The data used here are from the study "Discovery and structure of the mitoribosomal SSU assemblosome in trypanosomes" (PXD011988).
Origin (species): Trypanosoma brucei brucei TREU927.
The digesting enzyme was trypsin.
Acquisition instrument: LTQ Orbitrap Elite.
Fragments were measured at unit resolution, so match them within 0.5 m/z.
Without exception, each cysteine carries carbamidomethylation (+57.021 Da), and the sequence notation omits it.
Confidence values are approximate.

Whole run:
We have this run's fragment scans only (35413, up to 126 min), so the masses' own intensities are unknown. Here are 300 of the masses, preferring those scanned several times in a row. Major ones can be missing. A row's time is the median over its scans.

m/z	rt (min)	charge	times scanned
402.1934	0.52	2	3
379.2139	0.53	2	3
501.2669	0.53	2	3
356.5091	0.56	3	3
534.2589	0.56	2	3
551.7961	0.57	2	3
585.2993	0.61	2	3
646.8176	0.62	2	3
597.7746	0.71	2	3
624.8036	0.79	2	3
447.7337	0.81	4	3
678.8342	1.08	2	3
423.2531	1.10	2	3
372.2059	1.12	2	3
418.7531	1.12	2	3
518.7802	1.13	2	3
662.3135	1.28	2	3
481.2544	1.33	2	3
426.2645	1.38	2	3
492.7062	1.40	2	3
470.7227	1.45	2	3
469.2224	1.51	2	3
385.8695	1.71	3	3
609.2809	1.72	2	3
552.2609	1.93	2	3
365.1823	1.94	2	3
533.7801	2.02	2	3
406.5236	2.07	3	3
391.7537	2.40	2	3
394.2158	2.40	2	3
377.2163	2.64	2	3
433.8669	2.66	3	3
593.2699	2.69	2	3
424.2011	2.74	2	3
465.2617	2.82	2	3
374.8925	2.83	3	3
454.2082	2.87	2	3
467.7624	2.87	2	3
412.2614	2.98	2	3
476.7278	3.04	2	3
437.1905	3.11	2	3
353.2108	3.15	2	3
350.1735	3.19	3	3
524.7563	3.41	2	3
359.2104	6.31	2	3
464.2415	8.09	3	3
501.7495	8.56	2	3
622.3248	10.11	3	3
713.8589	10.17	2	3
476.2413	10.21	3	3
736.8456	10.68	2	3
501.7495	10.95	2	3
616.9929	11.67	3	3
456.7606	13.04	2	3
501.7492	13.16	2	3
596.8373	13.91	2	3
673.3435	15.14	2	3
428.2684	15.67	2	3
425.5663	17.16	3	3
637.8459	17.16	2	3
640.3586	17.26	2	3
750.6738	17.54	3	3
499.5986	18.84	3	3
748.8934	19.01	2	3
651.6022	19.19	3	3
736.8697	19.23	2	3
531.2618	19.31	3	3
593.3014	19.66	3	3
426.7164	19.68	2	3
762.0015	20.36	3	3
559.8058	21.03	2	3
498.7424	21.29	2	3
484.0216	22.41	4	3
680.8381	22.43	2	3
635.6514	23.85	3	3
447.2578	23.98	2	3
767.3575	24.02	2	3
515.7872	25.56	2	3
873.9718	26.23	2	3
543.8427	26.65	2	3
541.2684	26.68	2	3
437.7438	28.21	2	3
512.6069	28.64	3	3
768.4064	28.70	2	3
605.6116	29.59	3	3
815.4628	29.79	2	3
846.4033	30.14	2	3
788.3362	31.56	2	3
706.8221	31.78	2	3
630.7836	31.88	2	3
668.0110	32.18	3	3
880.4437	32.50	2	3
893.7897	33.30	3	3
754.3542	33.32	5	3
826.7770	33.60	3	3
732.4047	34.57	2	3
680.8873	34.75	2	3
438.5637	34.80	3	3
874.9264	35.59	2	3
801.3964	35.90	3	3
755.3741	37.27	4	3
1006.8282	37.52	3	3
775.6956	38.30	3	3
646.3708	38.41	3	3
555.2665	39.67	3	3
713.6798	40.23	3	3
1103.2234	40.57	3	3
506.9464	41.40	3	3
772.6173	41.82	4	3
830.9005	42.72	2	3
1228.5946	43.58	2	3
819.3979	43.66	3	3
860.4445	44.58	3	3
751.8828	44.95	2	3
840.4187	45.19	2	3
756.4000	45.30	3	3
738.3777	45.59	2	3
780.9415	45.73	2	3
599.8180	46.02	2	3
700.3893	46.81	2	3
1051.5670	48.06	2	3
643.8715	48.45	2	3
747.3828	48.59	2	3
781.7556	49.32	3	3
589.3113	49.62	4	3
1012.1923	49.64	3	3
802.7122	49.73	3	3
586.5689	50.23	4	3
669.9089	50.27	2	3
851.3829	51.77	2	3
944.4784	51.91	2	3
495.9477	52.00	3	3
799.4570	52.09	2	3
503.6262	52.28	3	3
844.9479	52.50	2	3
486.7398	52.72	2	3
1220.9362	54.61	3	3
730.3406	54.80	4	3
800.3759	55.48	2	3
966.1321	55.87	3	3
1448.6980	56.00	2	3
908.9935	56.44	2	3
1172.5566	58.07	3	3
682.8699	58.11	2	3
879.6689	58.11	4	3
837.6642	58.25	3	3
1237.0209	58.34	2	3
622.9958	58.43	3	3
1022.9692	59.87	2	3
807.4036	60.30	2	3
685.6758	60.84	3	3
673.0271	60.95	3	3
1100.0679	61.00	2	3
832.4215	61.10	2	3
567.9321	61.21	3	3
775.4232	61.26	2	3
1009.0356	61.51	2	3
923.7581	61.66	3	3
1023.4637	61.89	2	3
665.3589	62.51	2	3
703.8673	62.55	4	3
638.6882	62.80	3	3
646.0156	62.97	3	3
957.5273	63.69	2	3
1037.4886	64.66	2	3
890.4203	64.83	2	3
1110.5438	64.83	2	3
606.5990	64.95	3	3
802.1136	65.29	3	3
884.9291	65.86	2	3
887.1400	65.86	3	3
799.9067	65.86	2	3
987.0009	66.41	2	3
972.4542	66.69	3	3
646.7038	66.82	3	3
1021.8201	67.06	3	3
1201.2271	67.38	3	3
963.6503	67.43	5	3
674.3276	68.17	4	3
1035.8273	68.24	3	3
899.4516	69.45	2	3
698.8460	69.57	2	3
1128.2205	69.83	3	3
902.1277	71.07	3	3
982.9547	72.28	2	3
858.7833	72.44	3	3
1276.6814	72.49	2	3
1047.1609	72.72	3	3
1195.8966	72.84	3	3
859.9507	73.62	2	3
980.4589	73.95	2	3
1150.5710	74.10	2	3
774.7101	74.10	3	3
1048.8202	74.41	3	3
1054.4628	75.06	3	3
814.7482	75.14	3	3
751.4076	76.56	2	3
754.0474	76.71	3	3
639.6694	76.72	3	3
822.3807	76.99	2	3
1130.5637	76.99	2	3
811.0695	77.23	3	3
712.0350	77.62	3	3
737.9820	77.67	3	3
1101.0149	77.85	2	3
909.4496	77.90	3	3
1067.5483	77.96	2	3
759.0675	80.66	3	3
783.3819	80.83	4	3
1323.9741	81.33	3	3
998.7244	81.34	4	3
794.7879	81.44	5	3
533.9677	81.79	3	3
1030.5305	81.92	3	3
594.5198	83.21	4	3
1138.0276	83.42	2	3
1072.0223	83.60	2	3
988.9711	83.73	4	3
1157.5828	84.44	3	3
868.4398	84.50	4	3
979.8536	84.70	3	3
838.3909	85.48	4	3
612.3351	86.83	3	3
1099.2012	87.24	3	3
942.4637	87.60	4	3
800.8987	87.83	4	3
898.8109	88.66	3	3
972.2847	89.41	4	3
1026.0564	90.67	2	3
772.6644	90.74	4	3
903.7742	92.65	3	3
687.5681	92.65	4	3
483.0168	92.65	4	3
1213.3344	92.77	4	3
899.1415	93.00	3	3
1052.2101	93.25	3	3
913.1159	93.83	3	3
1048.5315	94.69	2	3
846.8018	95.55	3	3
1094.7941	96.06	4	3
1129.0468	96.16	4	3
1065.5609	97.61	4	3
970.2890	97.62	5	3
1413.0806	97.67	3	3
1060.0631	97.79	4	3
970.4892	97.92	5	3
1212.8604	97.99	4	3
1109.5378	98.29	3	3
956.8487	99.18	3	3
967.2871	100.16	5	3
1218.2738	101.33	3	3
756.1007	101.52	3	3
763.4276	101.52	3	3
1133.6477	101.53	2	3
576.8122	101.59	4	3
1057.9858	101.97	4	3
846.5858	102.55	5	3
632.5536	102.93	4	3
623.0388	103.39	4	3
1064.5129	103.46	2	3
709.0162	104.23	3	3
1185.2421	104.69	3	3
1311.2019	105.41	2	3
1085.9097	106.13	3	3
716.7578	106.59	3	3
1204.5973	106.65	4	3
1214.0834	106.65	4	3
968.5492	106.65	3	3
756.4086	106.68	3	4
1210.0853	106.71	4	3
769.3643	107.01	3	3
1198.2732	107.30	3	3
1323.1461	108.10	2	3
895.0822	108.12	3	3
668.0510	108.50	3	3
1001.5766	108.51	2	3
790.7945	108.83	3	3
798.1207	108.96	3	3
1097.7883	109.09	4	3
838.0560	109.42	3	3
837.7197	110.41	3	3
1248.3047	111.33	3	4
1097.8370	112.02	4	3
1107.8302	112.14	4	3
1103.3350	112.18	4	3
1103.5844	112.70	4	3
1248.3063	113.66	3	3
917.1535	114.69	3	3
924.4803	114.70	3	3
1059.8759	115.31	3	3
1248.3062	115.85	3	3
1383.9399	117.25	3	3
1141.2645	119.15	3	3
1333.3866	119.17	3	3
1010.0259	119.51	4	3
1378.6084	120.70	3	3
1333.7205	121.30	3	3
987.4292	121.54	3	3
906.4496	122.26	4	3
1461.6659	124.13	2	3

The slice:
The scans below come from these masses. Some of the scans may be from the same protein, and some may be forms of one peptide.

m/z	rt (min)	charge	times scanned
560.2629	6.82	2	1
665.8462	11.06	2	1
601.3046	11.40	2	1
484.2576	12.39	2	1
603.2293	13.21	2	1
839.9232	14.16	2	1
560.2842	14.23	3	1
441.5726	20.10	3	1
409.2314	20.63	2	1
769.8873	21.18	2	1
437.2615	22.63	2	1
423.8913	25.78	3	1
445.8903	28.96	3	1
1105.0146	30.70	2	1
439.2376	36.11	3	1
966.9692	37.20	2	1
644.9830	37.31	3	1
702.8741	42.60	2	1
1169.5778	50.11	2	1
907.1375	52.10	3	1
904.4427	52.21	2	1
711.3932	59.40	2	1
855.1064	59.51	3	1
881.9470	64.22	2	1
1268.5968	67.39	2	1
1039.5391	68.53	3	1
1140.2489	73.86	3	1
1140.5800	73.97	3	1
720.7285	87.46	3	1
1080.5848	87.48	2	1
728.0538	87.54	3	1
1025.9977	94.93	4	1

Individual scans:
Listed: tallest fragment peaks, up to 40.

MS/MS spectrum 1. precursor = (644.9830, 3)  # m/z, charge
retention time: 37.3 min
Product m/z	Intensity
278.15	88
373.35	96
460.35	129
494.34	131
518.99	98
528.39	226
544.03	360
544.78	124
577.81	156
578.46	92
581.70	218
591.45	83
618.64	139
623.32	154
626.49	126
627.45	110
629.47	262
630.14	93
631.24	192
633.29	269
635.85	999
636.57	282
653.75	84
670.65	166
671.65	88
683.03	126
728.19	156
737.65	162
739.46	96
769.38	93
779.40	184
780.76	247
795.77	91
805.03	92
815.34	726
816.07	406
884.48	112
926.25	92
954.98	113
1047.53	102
Peak assignments: 373.35 -> y3+, 460.35 -> y4+, 528.39 -> b10++, 577.81 -> b11++, 591.45 -> y5+, 737.65 -> b14++, 779.40 -> y7+, 780.76 -> b15++
Peptide candidates:
1. RAAQGDLEDVVSTMSPEK - 90%
From: TRUD domain-containing protein (TB927.1.1600, Q4GZ59)

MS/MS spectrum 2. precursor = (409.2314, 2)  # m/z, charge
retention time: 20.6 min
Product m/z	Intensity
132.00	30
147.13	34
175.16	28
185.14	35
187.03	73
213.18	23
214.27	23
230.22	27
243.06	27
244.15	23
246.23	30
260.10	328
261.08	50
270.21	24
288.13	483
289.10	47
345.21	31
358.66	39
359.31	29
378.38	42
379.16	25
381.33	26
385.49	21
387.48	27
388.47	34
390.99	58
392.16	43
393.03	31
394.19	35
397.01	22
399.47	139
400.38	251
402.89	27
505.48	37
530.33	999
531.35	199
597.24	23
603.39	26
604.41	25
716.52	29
Peak assignments: 147.13 -> y1+, 246.23 -> y2+, 260.10 -> a2+, 270.21 -> b2-H2O+, 288.13 -> b2+, 345.21 -> b3+, 359.31 -> y3+, 400.38 -> prec-H2O++, 530.33 -> y5+, 531.35 -> y5+ isotope, 716.52 -> y6+
Peptide candidates:
1. TWGNLVK - 99%
From: TRUD domain-containing protein (TB927.1.1600, Q4GZ59)

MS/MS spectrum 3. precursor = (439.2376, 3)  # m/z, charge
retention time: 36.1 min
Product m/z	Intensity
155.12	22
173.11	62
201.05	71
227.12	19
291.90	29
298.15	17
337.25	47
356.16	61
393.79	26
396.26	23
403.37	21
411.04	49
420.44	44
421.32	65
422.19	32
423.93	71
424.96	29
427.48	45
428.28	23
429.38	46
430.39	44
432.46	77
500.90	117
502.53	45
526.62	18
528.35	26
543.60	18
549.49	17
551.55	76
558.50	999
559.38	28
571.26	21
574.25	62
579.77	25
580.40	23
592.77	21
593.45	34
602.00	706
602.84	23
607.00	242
Peak assignments: 201.05 -> b2+, 337.25 -> y5++, 393.79 -> y6++, 429.38 -> b4+, 500.90 -> y8++, 558.50 -> y9++, 574.25 -> y4+, 602.00 -> y10++
Peptide candidates:
1. LSDITLVFHDR - 99%
From: TRUD domain-containing protein (TB927.1.1600, Q4GZ59)

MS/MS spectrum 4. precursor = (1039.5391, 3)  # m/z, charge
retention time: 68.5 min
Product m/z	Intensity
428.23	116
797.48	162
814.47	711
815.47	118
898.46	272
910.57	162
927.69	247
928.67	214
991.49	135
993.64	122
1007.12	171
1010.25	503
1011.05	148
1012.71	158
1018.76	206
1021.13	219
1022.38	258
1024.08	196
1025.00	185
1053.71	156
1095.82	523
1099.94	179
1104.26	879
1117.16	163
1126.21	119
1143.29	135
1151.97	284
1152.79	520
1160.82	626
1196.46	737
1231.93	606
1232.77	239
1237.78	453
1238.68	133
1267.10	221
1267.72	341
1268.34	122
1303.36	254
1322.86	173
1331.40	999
Peak assignments: 428.23 -> a5+, 797.48 -> b10+, 814.47 -> y7+, 815.47 -> y7+ isotope, 910.57 -> b11+, 927.69 -> y8+, 993.64 -> b12-H2O+, 1010.25 -> y19++, 1053.71 -> y20++, 1095.82 -> b24++, 1104.26 -> y21++, 1143.29 -> b25-H2O++, 1160.82 -> y22++, 1196.46 -> y23++, 1231.93 -> y24++, 1237.78 -> y11+, 1238.68 -> y11+ isotope, 1267.10 -> y25++, 1331.40 -> y27++
Peptide candidates:
1. LAGDVGAAAAITSGQSVVDSSPNVIPSIIQEK and a sodium ion in place of a proton (+21.982 Da), position not fixed by the fragments - 40%
From: TRUD domain-containing protein (TB927.1.1600, Q4GZ59), if the peptide is right

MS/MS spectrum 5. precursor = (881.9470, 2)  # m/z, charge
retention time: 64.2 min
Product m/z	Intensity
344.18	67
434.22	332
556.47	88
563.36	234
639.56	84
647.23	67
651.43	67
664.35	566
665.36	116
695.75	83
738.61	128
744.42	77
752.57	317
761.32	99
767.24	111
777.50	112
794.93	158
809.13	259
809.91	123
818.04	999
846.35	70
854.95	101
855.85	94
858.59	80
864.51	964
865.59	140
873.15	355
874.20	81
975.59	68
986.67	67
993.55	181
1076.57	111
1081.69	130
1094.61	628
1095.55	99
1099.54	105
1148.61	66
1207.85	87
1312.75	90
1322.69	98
Peak assignments: 434.22 -> y3+, 556.47 -> b5+, 563.36 -> y4+, 647.23 -> y5-NH3+, 651.43 -> b6-H2O+, 664.35 -> y5+, 665.36 -> y5+ isotope, 752.57 -> b7-H2O+, 777.50 -> y6+, 846.35 -> y7-H2O+, 864.51 -> y7+, 865.59 -> y7+ isotope, 873.15 -> prec-H2O++, 975.59 -> y8-H2O+, 986.67 -> b9+, 993.55 -> y8+, 1076.57 -> y9-H2O+, 1081.69 -> b10-H2O+, 1094.61 -> y9+, 1095.55 -> y9+ isotope, 1099.54 -> b10+, 1207.85 -> y10+, 1322.69 -> y11+
Peptide candidates:
1. LVVEDITESLTEMQR - 99%
From: TRUD domain-containing protein (TB927.1.1600, Q4GZ59)

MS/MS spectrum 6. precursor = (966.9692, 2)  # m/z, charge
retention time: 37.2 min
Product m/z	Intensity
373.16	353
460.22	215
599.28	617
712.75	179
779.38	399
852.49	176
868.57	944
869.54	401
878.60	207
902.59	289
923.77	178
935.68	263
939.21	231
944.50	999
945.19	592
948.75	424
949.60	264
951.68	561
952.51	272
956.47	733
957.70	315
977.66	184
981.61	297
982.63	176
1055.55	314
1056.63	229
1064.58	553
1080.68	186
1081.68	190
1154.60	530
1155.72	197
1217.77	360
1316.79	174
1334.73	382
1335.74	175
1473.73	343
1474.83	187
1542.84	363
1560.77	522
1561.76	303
Same neutral mass as scan 1, at another charge and at about the same time. Recurring here: that scan's y3+, y4+ and y7+.
Peak assignments: 373.16 -> y3+, 460.22 -> y4+, 599.28 -> b6+, 779.38 -> y7+, 878.60 -> y8+, 956.47 -> b9+, 977.66 -> y9+, 1055.55 -> b10+, 1056.63 -> b10+ isotope, 1154.60 -> b11+, 1155.72 -> b11+ isotope, 1334.73 -> y12+, 1335.74 -> y12+ isotope, 1473.73 -> b14+, 1474.83 -> b14+ isotope, 1542.84 -> b15-H2O+, 1560.77 -> b15+, 1561.76 -> b15+ isotope
Peptide candidates:
1. RAAQGDLEDVVSTMSPEK - 90%
From: TRUD domain-containing protein (TB927.1.1600, Q4GZ59)

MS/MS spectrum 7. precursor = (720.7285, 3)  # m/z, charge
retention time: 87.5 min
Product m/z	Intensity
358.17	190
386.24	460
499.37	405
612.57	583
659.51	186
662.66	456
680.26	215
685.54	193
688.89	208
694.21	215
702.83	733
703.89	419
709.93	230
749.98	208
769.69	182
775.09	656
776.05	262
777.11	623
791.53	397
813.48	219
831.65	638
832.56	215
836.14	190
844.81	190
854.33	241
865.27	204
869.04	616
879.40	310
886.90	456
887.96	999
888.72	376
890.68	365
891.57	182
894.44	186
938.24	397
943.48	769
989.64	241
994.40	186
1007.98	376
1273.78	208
Peak assignments: 386.24 -> b4+, 499.37 -> b5+, 612.57 -> b6+, 662.66 -> y5+, 685.54 -> b13++, 749.98 -> b14++, 775.09 -> y13++, 791.53 -> y6+, 831.65 -> y14++, 886.90 -> b16++, 887.96 -> y15++, 890.68 -> y7+, 891.57 -> y7+ isotope, 943.48 -> b17++, 989.64 -> y8+, 1007.98 -> b18++
Peptide candidates:
1. ATNVILPTDFVVVECLLEK - 90%
From: TRUD domain-containing protein (TB927.1.1600, Q4GZ59)

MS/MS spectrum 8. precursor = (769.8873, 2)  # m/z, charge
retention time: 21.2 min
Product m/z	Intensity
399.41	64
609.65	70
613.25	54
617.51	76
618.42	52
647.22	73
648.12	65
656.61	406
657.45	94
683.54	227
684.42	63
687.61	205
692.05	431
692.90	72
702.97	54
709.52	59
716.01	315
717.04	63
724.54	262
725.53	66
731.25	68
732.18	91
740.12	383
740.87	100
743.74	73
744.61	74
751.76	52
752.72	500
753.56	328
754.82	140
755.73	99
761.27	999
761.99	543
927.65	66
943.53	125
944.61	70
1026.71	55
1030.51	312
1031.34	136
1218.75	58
Peak assignments: 656.61 -> y12++, 943.53 -> y8+, 944.61 -> y8+ isotope, 1030.51 -> y9+
Peptide candidates:
1. LNPLASPHSNEFGR - 75%
From: TRUD domain-containing protein (TB927.1.1600, Q4GZ59), if the peptide is right

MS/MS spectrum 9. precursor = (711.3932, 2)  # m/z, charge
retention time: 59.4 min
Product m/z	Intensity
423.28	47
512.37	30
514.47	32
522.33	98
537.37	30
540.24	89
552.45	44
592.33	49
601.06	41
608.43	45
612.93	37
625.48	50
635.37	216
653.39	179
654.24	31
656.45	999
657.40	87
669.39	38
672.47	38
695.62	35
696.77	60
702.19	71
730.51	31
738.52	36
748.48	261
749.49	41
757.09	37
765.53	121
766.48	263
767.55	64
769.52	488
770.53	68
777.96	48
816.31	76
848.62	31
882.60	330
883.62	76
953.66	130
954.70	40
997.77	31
Peak assignments: 512.37 -> a5+, 522.33 -> b5-H2O+, 540.24 -> b5+, 635.37 -> b6-H2O+, 653.39 -> b6+, 654.24 -> b6+ isotope, 656.45 -> y6+, 657.40 -> y6+ isotope, 738.52 -> a7+, 748.48 -> b7-H2O+, 749.49 -> b7-H2O+ isotope, 766.48 -> b7+, 767.55 -> b7+ isotope, 769.52 -> y7+, 770.53 -> y7+ isotope, 882.60 -> y8+, 883.62 -> y8+ isotope, 953.66 -> y9+, 954.70 -> y9+ isotope
Peptide candidates:
1. YGTFAILPGDLVR - 90%
From: TRUD domain-containing protein (TB927.1.1600, Q4GZ59)

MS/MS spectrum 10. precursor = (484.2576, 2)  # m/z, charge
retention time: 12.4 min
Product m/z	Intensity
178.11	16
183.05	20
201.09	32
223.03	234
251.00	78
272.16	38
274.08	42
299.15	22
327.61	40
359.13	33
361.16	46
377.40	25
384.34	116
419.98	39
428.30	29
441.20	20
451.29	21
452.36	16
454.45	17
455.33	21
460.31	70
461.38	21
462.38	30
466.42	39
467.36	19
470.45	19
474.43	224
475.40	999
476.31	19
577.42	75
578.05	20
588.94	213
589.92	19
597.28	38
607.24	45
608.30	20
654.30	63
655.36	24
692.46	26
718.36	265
Peak assignments: 183.05 -> b2-H2O+, 201.09 -> b2+, 299.15 -> y4++, 327.61 -> y5++, 361.16 -> y2+, 384.34 -> y6++, 460.31 -> y3+, 461.38 -> y3+ isotope, 475.40 -> prec-H2O++, 597.28 -> y4+, 607.24 -> b6+, 608.30 -> b6+ isotope, 654.30 -> y5+, 655.36 -> y5+ isotope
Peptide candidates:
1. EAIGHVWR - 99%
From: TRUD domain-containing protein (TB927.1.1600, Q4GZ59)

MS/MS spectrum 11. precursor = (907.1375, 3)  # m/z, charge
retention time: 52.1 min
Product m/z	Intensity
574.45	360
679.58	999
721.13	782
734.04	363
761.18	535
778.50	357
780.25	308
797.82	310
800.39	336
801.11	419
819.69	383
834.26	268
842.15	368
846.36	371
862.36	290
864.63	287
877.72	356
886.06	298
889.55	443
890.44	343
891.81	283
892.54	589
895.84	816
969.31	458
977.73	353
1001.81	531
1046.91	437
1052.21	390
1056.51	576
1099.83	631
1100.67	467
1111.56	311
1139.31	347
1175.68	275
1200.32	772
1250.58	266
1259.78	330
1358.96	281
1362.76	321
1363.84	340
Peak assignments: 679.58 -> y12++, 800.39 -> y14++ or y22+++, 834.26 -> y23+++, 969.31 -> y17++, 977.73 -> y8+, 1056.51 -> y19++, 1099.83 -> y20++, 1250.58 -> y23++, 1362.76 -> b13+, 1363.84 -> b13+ isotope
Peptide candidates:
1. GYTSLSSSSHLLEPLGLSLNVCTKR - 90%
From: TRUD domain-containing protein (TB927.1.1600, Q4GZ59)

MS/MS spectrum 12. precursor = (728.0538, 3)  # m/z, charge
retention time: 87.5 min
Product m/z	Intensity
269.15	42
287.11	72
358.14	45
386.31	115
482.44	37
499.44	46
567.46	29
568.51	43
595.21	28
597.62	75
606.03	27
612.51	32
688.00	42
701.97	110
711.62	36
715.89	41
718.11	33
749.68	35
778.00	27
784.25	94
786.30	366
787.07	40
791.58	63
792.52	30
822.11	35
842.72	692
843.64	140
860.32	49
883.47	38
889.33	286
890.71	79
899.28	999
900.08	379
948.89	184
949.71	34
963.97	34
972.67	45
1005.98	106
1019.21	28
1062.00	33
Peak assignments: 287.11 -> b3+, 386.31 -> b4+, 482.44 -> b5-NH3+, 499.44 -> b5+, 597.62 -> b11++, 612.51 -> b6+, 786.30 -> y13++, 791.58 -> y6+, 842.72 -> y14++, 899.28 -> y15++, 948.89 -> y16++, 972.67 -> y8-NH3+, 1005.98 -> y17++
Peptide candidates:
1. ATNVILPTDFVVVECLLEK with a sodium ion in place of a proton (+21.982 Da); the site is not settled - 40%
From: TRUD domain-containing protein (TB927.1.1600, Q4GZ59), if the peptide is right

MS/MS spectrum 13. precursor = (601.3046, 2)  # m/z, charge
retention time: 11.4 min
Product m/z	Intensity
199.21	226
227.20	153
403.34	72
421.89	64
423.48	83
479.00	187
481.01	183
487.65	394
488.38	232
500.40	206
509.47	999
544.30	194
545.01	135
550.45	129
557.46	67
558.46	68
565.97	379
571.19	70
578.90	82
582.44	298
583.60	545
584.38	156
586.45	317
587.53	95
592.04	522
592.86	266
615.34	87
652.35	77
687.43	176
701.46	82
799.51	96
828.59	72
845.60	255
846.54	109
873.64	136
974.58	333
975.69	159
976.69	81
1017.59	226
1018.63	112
Peak assignments: 403.34 -> y3+, 481.01 -> y8++, 509.47 -> y9++, 550.45 -> y4+, 565.97 -> y10++, 592.04 -> prec-H2O++, 652.35 -> b7+, 687.43 -> y5+, 799.51 -> b8+, 873.64 -> y7+, 1017.59 -> y9+, 1018.63 -> y9+ isotope
Peptide candidates:
1. ALGSGEHFVER - 90%
From: TRUD domain-containing protein (TB927.1.1600, Q4GZ59)

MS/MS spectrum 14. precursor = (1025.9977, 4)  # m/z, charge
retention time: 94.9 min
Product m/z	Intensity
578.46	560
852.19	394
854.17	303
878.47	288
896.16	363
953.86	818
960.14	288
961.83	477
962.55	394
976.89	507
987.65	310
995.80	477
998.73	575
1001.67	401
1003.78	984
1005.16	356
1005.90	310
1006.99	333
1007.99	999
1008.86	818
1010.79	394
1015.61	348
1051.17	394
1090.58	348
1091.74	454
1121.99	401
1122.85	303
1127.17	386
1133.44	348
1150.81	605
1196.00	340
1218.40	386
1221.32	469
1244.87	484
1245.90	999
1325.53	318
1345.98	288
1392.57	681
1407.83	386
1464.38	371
Peak assignments: 987.65 -> b10+, 1015.61 -> y9+, 1221.32 -> b25++, 1407.83 -> y27++, 1464.38 -> y28++
Peptide candidates:
1. SVTENGSALQSVLSNALQASSLLGLNENSAEMESYSSSPK isolated at M+1 - 35%
From: TRUD domain-containing protein (TB927.1.1600, Q4GZ59), if the peptide is right

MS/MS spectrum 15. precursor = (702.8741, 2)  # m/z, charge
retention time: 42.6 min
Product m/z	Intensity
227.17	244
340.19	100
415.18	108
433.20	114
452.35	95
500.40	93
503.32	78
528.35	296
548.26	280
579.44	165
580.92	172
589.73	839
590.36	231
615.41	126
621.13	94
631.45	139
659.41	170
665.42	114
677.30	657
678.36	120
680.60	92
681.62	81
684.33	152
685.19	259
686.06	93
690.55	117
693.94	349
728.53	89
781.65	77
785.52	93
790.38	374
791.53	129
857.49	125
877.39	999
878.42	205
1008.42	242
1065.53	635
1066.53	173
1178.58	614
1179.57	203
Peak assignments: 227.17 -> b2+, 340.19 -> b3+, 415.18 -> y4-H2O+, 433.20 -> y4+, 500.40 -> a5+, 528.35 -> b5+, 548.26 -> y5+, 580.92 -> y11-H2O++, 589.73 -> y11++, 615.41 -> b6+, 677.30 -> y6+, 678.36 -> y6+ isotope, 693.94 -> prec-H2O++, 728.53 -> b7+, 790.38 -> y7+, 791.53 -> y7+ isotope, 857.49 -> b8+, 877.39 -> y8+, 878.42 -> y8+ isotope, 1008.42 -> y9+, 1065.53 -> y10+, 1066.53 -> y10+ isotope, 1178.58 -> y11+, 1179.57 -> y11+ isotope
Peptide candidates:
1. LILGMSIEDAQSK - 99%
From: TRUD domain-containing protein (TB927.1.1600, Q4GZ59)

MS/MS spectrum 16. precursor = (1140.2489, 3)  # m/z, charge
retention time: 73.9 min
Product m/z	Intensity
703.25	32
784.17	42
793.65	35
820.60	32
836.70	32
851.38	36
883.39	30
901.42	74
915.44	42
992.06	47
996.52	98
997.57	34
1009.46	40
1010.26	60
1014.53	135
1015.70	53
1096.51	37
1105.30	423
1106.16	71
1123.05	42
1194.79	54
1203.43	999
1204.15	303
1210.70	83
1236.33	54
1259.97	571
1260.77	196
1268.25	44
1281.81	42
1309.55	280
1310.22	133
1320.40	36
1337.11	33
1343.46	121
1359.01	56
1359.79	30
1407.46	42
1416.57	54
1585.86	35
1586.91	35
Peak assignments: 703.25 -> b5+, 793.65 -> y14++, 883.39 -> b7-H2O+, 901.42 -> b7+, 996.52 -> b8-H2O+, 997.57 -> b8-H2O+ isotope, 1014.53 -> b8+, 1015.70 -> b8+ isotope, 1105.30 -> y21++, 1203.43 -> y23++, 1210.70 -> b10+, 1259.97 -> y24++ or y11+, 1309.55 -> y25++, 1359.01 -> y26++, 1416.57 -> y27++, 1585.86 -> y14+, 1586.91 -> y14+ isotope
Peptide candidates:
1. YTCYDVVLPVPGAGVELPDNHTADLYVVTLK - 90%
From: TRUD domain-containing protein (TB927.1.1600, Q4GZ59)

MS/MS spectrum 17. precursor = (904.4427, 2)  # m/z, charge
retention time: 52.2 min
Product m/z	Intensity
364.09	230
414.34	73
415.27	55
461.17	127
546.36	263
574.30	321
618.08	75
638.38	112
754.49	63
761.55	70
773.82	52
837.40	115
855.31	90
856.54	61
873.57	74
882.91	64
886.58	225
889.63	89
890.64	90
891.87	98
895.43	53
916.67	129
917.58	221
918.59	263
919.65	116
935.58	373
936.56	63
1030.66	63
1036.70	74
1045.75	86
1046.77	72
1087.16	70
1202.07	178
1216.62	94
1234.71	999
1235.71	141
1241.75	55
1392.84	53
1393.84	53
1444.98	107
Peak assignments: 364.09 -> b3+, 461.17 -> b4+, 546.36 -> a5+, 574.30 -> b5+, 618.08 -> y11++, 638.38 -> y5+, 754.49 -> b7-H2O+, 855.31 -> b8-H2O+, 873.57 -> b8+, 895.43 -> prec-H2O++, 917.58 -> y8-H2O+, 918.59 -> y8-NH3+, 919.65 -> y8-NH3+ isotope, 935.58 -> y8+, 936.56 -> y8+ isotope, 1036.70 -> y9+, 1216.62 -> y11-H2O+, 1234.71 -> y11+, 1235.71 -> y11+ isotope, 1241.75 -> b12+, 1444.98 -> y13+
Peptide candidates:
1. [-17.0265]-QHDPLPTTPSIAFNMR - 90%
From: TRUD domain-containing protein (TB927.1.1600, Q4GZ59)

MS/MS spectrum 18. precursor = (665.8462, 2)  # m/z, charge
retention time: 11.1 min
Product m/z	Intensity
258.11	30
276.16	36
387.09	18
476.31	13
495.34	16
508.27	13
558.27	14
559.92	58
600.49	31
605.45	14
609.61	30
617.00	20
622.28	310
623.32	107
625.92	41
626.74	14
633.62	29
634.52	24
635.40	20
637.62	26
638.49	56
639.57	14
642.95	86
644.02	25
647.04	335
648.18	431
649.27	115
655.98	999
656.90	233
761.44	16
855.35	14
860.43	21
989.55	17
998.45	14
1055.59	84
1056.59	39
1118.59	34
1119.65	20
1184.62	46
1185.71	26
Peak assignments: 258.11 -> y2-H2O+, 276.16 -> y2+, 476.31 -> y4+, 559.92 -> y9++, 600.49 -> y10-H2O++, 609.61 -> y10++, 860.43 -> y7+, 1055.59 -> b9+, 1056.59 -> b9+ isotope, 1118.59 -> y9+, 1119.65 -> y9+ isotope, 1184.62 -> b10+, 1185.71 -> b10+ isotope
Peptide candidates:
1. LVEEVREAEEK - 99%
From: TRUD domain-containing protein (TB927.1.1600, Q4GZ59)

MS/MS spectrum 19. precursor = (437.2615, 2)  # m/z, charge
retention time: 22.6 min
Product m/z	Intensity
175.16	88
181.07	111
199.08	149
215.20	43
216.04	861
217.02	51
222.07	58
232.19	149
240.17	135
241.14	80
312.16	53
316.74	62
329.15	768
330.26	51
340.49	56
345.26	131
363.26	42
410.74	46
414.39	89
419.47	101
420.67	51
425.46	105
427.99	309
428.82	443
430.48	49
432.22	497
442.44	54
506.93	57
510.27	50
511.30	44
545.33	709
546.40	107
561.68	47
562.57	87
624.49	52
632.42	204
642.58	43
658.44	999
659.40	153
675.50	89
Peak assignments: 175.16 -> y1+, 199.08 -> b2-NH3+, 215.20 -> y2-NH3+, 216.04 -> b2+, 232.19 -> y2+, 312.16 -> b3-NH3+, 329.15 -> b3+, 345.26 -> y3+, 427.99 -> prec-H2O++, 432.22 -> y4+, 545.33 -> y5+, 546.40 -> y5+ isotope, 624.49 -> b6-H2O+, 658.44 -> y6+, 659.40 -> y6+ isotope
Peptide candidates:
1. SQLLSIGR - 99%
From: TRUD domain-containing protein (TB927.1.1600, Q4GZ59)

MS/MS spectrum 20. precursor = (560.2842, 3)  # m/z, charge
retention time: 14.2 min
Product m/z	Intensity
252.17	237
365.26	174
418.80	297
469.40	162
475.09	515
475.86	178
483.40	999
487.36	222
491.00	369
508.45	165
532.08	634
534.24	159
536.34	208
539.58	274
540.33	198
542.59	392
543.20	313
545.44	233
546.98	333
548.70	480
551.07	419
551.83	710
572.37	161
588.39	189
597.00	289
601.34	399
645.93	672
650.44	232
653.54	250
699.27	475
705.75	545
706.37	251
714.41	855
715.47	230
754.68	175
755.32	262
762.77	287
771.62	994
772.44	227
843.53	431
Peak assignments: 252.17 -> b2+, 418.80 -> b7++, 483.40 -> b8++, 487.36 -> y4+, 491.00 -> y8++, 536.34 -> b5+, 572.37 -> y9++, 597.00 -> b10++, 601.34 -> y5+, 650.44 -> y11++, 653.54 -> b11++, 699.27 -> b6+, 714.41 -> y6+, 715.47 -> y6+ isotope, 771.62 -> y13++, 843.53 -> y7+
Peptide candidates:
1. HNQGVYHELNLAQR - 99%
From: TRUD domain-containing protein (TB927.1.1600, Q4GZ59)

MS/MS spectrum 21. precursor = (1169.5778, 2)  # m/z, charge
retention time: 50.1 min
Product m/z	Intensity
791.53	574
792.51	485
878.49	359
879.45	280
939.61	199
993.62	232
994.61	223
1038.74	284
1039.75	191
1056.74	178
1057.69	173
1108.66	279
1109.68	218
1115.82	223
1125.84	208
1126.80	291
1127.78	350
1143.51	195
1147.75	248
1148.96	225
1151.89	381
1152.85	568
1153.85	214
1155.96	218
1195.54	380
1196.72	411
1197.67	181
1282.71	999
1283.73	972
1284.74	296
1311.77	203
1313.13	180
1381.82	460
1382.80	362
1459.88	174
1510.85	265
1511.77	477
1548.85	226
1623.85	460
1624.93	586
Peak assignments: 791.53 -> y7+, 878.49 -> y8+, 939.61 -> b10-H2O+, 993.62 -> y9+, 1038.74 -> b11-H2O+, 1039.75 -> b11-H2O+ isotope, 1056.74 -> b11+, 1108.66 -> y10+, 1109.68 -> y10+ isotope, 1125.84 -> b12-H2O+, 1195.54 -> y11+, 1282.71 -> y12+, 1283.73 -> y12+ isotope, 1381.82 -> y13+, 1382.80 -> y13+ isotope, 1510.85 -> y14+, 1623.85 -> y15+
Peptide candidates:
1. VASISGTVLEVSSDDSPSTTVMR - 90%
From: TRUD domain-containing protein (TB927.1.1600, Q4GZ59)

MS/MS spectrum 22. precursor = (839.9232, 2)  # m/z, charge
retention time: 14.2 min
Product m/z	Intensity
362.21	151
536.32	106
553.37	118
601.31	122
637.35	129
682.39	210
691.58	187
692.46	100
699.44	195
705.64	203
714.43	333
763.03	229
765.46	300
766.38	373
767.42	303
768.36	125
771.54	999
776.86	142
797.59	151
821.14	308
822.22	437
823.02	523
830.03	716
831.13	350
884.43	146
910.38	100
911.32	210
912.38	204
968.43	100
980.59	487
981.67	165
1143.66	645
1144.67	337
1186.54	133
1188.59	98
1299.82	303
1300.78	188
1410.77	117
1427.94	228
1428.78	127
Same neutral mass as scan 20, at another charge and at about the same time. The peaks in common include scan 20's b5+, b6+, y5+, y6+ and y13++.
Peak assignments: 362.21 -> b3-H2O+, 536.32 -> b5+, 601.31 -> y5+, 682.39 -> b6-NH3+, 699.44 -> b6+, 705.64 -> y12-H2O++, 714.43 -> y6+, 771.54 -> y13++, 980.59 -> y8+, 981.67 -> y8+ isotope, 1143.66 -> y9+, 1144.67 -> y9+ isotope, 1299.82 -> y11+, 1300.78 -> y11+ isotope, 1410.77 -> y12-NH3+, 1427.94 -> y12+, 1428.78 -> y12+ isotope
Peptide candidates:
1. HNQGVYHELNLAQR - 99%
From: TRUD domain-containing protein (TB927.1.1600, Q4GZ59)

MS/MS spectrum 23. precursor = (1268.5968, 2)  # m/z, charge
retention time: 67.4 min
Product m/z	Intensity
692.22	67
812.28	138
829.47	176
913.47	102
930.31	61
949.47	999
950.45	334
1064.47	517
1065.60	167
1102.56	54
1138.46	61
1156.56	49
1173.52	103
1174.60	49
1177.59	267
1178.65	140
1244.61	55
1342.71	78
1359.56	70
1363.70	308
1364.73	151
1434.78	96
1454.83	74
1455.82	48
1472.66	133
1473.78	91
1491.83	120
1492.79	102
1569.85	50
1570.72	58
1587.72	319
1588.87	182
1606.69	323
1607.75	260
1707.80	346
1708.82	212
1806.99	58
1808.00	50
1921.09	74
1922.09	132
Peak assignments: 812.28 -> b7-NH3+, 829.47 -> b7+, 913.47 -> b8-NH3+, 930.31 -> b8+, 949.47 -> y8+, 950.45 -> y8+ isotope, 1064.47 -> y9+, 1065.60 -> y9+ isotope, 1102.56 -> b10+, 1156.56 -> b11-NH3+, 1173.52 -> b11+, 1174.60 -> b11+ isotope, 1177.59 -> y10+, 1178.65 -> y10+ isotope, 1342.71 -> b13-NH3+, 1359.56 -> b13+, 1363.70 -> y12+, 1364.73 -> y12+ isotope, 1434.78 -> y13+, 1454.83 -> b14-H2O+, 1472.66 -> b14+, 1473.78 -> b14+ isotope, 1491.83 -> y14+, 1492.79 -> y14+ isotope, 1569.85 -> b15-H2O+, 1570.72 -> b15-NH3+, 1587.72 -> b15+, 1588.87 -> b15+ isotope, 1606.69 -> y15+, 1607.75 -> y15+ isotope, 1707.80 -> y16+, 1708.82 -> y16+ isotope, 1806.99 -> y17+, 1808.00 -> y17+ isotope, 1921.09 -> y18+
Peptide candidates:
1. DQQIMNVTN[+0.9840]GASVLDPCGEAFLR - 95%
From: TRUD domain-containing protein (TB927.1.1600, Q4GZ59)

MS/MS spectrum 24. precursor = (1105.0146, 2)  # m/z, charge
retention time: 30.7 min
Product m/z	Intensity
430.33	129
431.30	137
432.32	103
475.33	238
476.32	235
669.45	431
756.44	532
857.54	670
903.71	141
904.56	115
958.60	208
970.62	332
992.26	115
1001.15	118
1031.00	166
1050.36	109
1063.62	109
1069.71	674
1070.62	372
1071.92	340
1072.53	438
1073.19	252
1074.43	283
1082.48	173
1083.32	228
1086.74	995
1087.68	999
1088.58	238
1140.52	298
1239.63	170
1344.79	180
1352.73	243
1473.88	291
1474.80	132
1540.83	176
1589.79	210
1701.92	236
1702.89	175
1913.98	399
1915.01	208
Peak assignments: 669.45 -> y6+, 756.44 -> y7+, 857.54 -> y8+, 970.62 -> y9+, 992.26 -> y18-H2O++, 1001.15 -> y18++, 1069.71 -> y10+, 1070.62 -> y10+ isotope, 1140.52 -> b10+, 1239.63 -> b11+, 1344.79 -> y12+, 1352.73 -> b12+, 1473.88 -> y13+, 1474.80 -> y13+ isotope, 1540.83 -> b14+, 1701.92 -> y15+, 1702.89 -> y15+ isotope, 1913.98 -> y17+, 1915.01 -> y17+ isotope
Peptide candidates:
1. HASPDLDECDVITSPNSVPR - 99%
From: TRUD domain-containing protein (TB927.1.1600, Q4GZ59)

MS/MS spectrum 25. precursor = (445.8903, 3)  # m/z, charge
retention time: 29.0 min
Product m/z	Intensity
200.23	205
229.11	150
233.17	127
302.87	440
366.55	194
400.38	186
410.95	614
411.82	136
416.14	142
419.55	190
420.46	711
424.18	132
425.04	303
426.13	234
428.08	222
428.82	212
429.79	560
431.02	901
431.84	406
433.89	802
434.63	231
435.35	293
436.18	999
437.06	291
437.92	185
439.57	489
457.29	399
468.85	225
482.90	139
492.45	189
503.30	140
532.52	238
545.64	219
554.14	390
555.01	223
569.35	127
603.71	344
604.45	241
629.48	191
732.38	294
Peak assignments: 302.87 -> y5++, 400.38 -> y3+, 457.29 -> y4+, 468.85 -> b8++, 569.35 -> b5+, 604.45 -> y5+, 732.38 -> b6+
Peptide candidates:
1. HGFINYFGPQR - 55%
From: TRUD domain-containing protein (TB927.1.1600, Q4GZ59), if the peptide is right

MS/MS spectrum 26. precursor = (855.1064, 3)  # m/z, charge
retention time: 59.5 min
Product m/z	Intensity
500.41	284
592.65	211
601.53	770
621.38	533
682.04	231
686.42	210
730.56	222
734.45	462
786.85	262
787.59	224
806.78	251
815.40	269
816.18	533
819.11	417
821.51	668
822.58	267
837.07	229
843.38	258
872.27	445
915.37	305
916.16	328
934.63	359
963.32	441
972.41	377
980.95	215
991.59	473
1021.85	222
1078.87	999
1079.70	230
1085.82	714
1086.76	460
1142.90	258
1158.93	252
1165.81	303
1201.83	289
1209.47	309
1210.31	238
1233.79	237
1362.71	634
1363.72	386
Relative to scan 11, the neutral mass is about 156.09 Da lighter. The peaks in common include that scan's b13+. Shifted by that mass, divided by the ion's charge: that scan's y8+ to 821.51 (y7+ here), y12++ to 601.53 (y11++ here), y20++ to 1021.85 (y19++ here).
Peak assignments: 601.53 -> y11++, 621.38 -> y5+, 682.04 -> b13++, 730.56 -> b14++, 734.45 -> y6+, 786.85 -> b15++, 815.40 -> b16++, 821.51 -> y7+, 822.58 -> y7+ isotope, 872.27 -> b17++, 915.37 -> b18++, 934.63 -> y8+ or y17++, 963.32 -> b19-H2O++, 972.41 -> b19++, 991.59 -> y9+, 1021.85 -> y19++, 1078.87 -> b21++, 1158.93 -> b22++, 1201.83 -> y11+, 1209.47 -> b23++, 1233.79 -> b12+, 1362.71 -> b13+, 1363.72 -> b13+ isotope
Peptide candidates:
1. GYTSLSSSSHLLEPLGLSLNVCTK - 99%
From: TRUD domain-containing protein (TB927.1.1600, Q4GZ59)

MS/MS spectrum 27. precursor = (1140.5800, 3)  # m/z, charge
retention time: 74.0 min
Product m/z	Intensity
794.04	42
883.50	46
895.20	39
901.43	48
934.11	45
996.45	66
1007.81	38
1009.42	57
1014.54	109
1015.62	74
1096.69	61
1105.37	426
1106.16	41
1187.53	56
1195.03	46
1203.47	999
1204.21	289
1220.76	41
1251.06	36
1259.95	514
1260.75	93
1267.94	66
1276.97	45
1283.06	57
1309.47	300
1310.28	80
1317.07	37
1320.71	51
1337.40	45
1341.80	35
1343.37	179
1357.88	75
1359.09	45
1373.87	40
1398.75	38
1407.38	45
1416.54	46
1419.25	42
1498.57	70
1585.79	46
Peak assignments: 883.50 -> b7-H2O+, 901.43 -> b7+, 996.45 -> b8-H2O+, 1014.54 -> b8+, 1015.62 -> b8+ isotope, 1105.37 -> y21++, 1203.47 -> y23++, 1259.95 -> y24++ or y11+, 1309.47 -> y25++, 1373.87 -> y12+, 1416.54 -> y27++, 1585.79 -> y14+
Peptide candidates:
1. YTCYDVVLPVPGAGVELPDNHTADLYVVTLK isolated at M+1 - 80%
2. YTCYDVVLPVPGAGVELPDN[+0.9840]HTADLYVVTLK - 10%
A deamidated peptide is hard to tell from a heavier isotope of the unmodified one.
From: TRUD domain-containing protein (TB927.1.1600, Q4GZ59)

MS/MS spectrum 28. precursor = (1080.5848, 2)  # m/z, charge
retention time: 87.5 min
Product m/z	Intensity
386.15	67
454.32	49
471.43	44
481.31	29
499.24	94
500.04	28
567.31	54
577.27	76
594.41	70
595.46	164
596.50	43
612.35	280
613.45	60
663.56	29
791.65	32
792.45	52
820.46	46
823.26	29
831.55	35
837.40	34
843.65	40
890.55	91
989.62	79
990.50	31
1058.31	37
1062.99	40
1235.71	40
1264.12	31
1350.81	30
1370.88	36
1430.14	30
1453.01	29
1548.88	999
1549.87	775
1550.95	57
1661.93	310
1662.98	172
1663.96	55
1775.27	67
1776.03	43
Same neutral mass as scan 7, at another charge and at about the same time. Recurring here: scan 7's b4+, b5+, b6+, y6+, y7+, y8+ and y14++.
Peak assignments: 386.15 -> b4+, 471.43 -> a5+, 481.31 -> b5-H2O+, 499.24 -> b5+, 594.41 -> b6-H2O+, 595.46 -> b6-NH3+, 596.50 -> b6-NH3+ isotope, 612.35 -> b6+, 613.45 -> b6+ isotope, 791.65 -> y6+, 792.45 -> b8-H2O+, 831.55 -> y14++, 890.55 -> y7+, 989.62 -> y8+, 990.50 -> y8+ isotope, 1235.71 -> y10+, 1350.81 -> y11+, 1548.88 -> y13+, 1549.87 -> y13+ isotope, 1661.93 -> y14+, 1662.98 -> y14+ isotope
Peptide candidates:
1. ATNVILPTDFVVVECLLEK - 90%
From: TRUD domain-containing protein (TB927.1.1600, Q4GZ59)

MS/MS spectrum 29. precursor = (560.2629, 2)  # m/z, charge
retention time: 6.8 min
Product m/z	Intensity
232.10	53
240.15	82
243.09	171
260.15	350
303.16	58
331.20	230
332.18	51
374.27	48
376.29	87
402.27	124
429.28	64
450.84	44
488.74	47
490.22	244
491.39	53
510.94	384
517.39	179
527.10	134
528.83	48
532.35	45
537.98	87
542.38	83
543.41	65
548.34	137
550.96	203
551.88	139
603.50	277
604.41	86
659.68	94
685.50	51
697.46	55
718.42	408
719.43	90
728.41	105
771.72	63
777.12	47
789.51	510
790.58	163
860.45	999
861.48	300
Peak assignments: 232.10 -> a2+, 260.15 -> b2+, 303.16 -> a3+, 331.20 -> b3+, 374.27 -> a4+, 376.29 -> y3+, 402.27 -> b4+, 490.22 -> y4+, 491.39 -> y4+ isotope, 510.94 -> y9++, 517.39 -> b5+, 603.50 -> y5+, 604.41 -> y5+ isotope, 718.42 -> y6+, 719.43 -> y6+ isotope, 789.51 -> y7+, 790.58 -> y7+ isotope, 860.45 -> y8+, 861.48 -> y8+ isotope
Peptide candidates:
1. VCAADINNSR - 99%
From: TRUD domain-containing protein (TB927.1.1600, Q4GZ59)

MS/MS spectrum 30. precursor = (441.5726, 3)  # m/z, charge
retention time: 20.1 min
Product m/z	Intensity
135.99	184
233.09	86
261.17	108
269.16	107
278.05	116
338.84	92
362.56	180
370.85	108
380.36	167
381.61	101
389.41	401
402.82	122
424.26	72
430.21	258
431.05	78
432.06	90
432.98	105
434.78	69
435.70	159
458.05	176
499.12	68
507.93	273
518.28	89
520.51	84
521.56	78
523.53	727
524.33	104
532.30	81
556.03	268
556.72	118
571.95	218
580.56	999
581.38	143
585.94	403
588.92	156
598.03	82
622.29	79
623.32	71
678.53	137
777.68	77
Peak assignments: 135.99 -> imm. Y, 261.17 -> b2-NH3+, 278.05 -> b2+, 389.41 -> y7++, 435.70 -> prec-H2O+++, 458.05 -> y8++, 523.53 -> y9++, 532.30 -> b9++, 580.56 -> y10++, 588.92 -> b10++, 777.68 -> y7+
Peptide candidates:
1. YNMHPGLHLLK - 99%
From: TRUD domain-containing protein (TB927.1.1600, Q4GZ59)

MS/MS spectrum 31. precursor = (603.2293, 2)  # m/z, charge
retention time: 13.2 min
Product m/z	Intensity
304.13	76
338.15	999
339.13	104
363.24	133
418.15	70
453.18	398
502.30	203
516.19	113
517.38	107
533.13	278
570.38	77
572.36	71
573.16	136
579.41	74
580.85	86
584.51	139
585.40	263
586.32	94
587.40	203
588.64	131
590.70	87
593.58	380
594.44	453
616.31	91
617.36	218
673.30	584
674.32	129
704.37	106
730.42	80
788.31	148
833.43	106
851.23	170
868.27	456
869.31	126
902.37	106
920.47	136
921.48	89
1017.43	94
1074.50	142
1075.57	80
Peak assignments: 304.13 -> b3+, 338.15 -> y2+, 418.15 -> b4+, 453.18 -> y3+, 516.19 -> b5-NH3+, 533.13 -> b5+, 572.36 -> b6-H2O+, 573.16 -> b6-NH3+, 594.44 -> prec-H2O++, 616.31 -> y4+, 673.30 -> y5+, 674.32 -> y5+ isotope, 788.31 -> y6+, 851.23 -> b8-NH3+, 868.27 -> b8+, 869.31 -> b8+ isotope, 902.37 -> y7+, 1017.43 -> y8+, 1074.50 -> y9+, 1075.57 -> y9+ isotope
Peptide candidates:
1. MGDNDGYDYR - 99%
From: TRUD domain-containing protein (TB927.1.1600, Q4GZ59)

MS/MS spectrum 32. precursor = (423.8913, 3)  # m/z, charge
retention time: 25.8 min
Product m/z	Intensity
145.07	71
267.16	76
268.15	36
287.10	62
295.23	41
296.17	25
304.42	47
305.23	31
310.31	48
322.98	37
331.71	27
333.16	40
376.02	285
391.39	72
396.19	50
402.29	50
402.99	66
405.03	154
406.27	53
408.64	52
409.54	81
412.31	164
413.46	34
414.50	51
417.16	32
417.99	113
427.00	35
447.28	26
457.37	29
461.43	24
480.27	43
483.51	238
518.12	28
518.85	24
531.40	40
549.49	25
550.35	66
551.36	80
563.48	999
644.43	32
Peak assignments: 145.07 -> b2+, 287.10 -> b3-H2O+, 376.02 -> y10+++, 391.39 -> y7++, 402.29 -> y4+, 405.03 -> y11+++, 483.51 -> y9++, 531.40 -> y5+, 563.48 -> y10++, 644.43 -> y6+
Peptide candidates:
1. GSCLAHIEALAK - 99%
From: TRUD domain-containing protein (TB927.1.1600, Q4GZ59)

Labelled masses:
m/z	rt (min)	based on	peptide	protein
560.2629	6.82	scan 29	VCAADINNSR	TRUD domain-containing protein (Q4GZ59)
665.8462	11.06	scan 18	LVEEVREAEEK	TRUD domain-containing protein (Q4GZ59)
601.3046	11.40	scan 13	ALGSGEHFVER	TRUD domain-containing protein (Q4GZ59)
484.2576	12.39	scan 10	EAIGHVWR	TRUD domain-containing protein (Q4GZ59)
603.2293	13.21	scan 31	MGDNDGYDYR	TRUD domain-containing protein (Q4GZ59)
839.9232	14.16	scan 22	HNQGVYHELNLAQR	TRUD domain-containing protein (Q4GZ59)
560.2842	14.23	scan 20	HNQGVYHELNLAQR	TRUD domain-containing protein (Q4GZ59)
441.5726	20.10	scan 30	YNMHPGLHLLK	TRUD domain-containing protein (Q4GZ59)
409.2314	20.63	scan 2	TWGNLVK	TRUD domain-containing protein (Q4GZ59)
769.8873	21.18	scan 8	LNPLASPHSNEFGR (uncertain)	TRUD domain-containing protein (Q4GZ59), if the peptide is right
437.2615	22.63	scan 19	SQLLSIGR	TRUD domain-containing protein (Q4GZ59)
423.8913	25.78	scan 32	GSCLAHIEALAK	TRUD domain-containing protein (Q4GZ59)
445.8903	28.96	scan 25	HGFINYFGPQR (uncertain)	TRUD domain-containing protein (Q4GZ59), if the peptide is right
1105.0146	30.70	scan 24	HASPDLDECDVITSPNSVPR	TRUD domain-containing protein (Q4GZ59)
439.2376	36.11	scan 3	LSDITLVFHDR	TRUD domain-containing protein (Q4GZ59)
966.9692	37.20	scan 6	RAAQGDLEDVVSTMSPEK	TRUD domain-containing protein (Q4GZ59)
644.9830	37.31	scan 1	RAAQGDLEDVVSTMSPEK	TRUD domain-containing protein (Q4GZ59)
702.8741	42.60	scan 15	LILGMSIEDAQSK	TRUD domain-containing protein (Q4GZ59)
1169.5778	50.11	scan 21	VASISGTVLEVSSDDSPSTTVMR	TRUD domain-containing protein (Q4GZ59)
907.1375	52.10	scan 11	GYTSLSSSSHLLEPLGLSLNVCTKR	TRUD domain-containing protein (Q4GZ59)
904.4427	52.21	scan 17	[-17.0265]-QHDPLPTTPSIAFNMR	TRUD domain-containing protein (Q4GZ59)
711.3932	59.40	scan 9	YGTFAILPGDLVR	TRUD domain-containing protein (Q4GZ59)
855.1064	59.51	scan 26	GYTSLSSSSHLLEPLGLSLNVCTK	TRUD domain-containing protein (Q4GZ59)
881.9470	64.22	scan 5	LVVEDITESLTEMQR	TRUD domain-containing protein (Q4GZ59)
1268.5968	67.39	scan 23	DQQIMNVTN[+0.9840]GASVLDPCGEAFLR	TRUD domain-containing protein (Q4GZ59)
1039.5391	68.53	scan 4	LAGDVGAAAAITSGQSVVDSSPNVIPSIIQEK with a sodium ion in place of a proton (+21.982 Da) (unlocalised) (only a guess)	TRUD domain-containing protein (Q4GZ59), if the peptide is right
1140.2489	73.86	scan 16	YTCYDVVLPVPGAGVELPDNHTADLYVVTLK	TRUD domain-containing protein (Q4GZ59)
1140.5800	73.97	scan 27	YTCYDVVLPVPGAGVELPDNHTADLYVVTLK isolated at M+1 (uncertain)	TRUD domain-containing protein (Q4GZ59)
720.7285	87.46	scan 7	ATNVILPTDFVVVECLLEK	TRUD domain-containing protein (Q4GZ59)
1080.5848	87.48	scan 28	ATNVILPTDFVVVECLLEK	TRUD domain-containing protein (Q4GZ59)
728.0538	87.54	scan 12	ATNVILPTDFVVVECLLEK + a sodium ion in place of a proton (+21.982 Da) (site open) (only a guess)	TRUD domain-containing protein (Q4GZ59), if the peptide is right
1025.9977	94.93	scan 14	SVTENGSALQSVLSNALQASSLLGLNENSAEMESYSSSPK isolated at M+1 (only a guess)	TRUD domain-containing protein (Q4GZ59), if the peptide is right

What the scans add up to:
- Scans 1, 2, 3, 5, 6, 7, 9, 10, 11, 13, 15, 16, 17, 18, 19, 20, 21, 22, 23, 24, 26, 27, 28, 29, 30, 31 and 32: 23 peptides of TRUD domain-containing protein (TB927.1.1600, Q4GZ59). These scans cover residues 11-23, 40-53, 259-294, 343-362, 399-414, 441-478, 581-599, 606-620, 693-715, 807-827, 835-842, 885-902, 922-931, 972-982, 1078-1100, 1130-1142 and 1170-1200 of its 1523 residues. Scans 4, 8, 12, 14 and 25 may belong here too.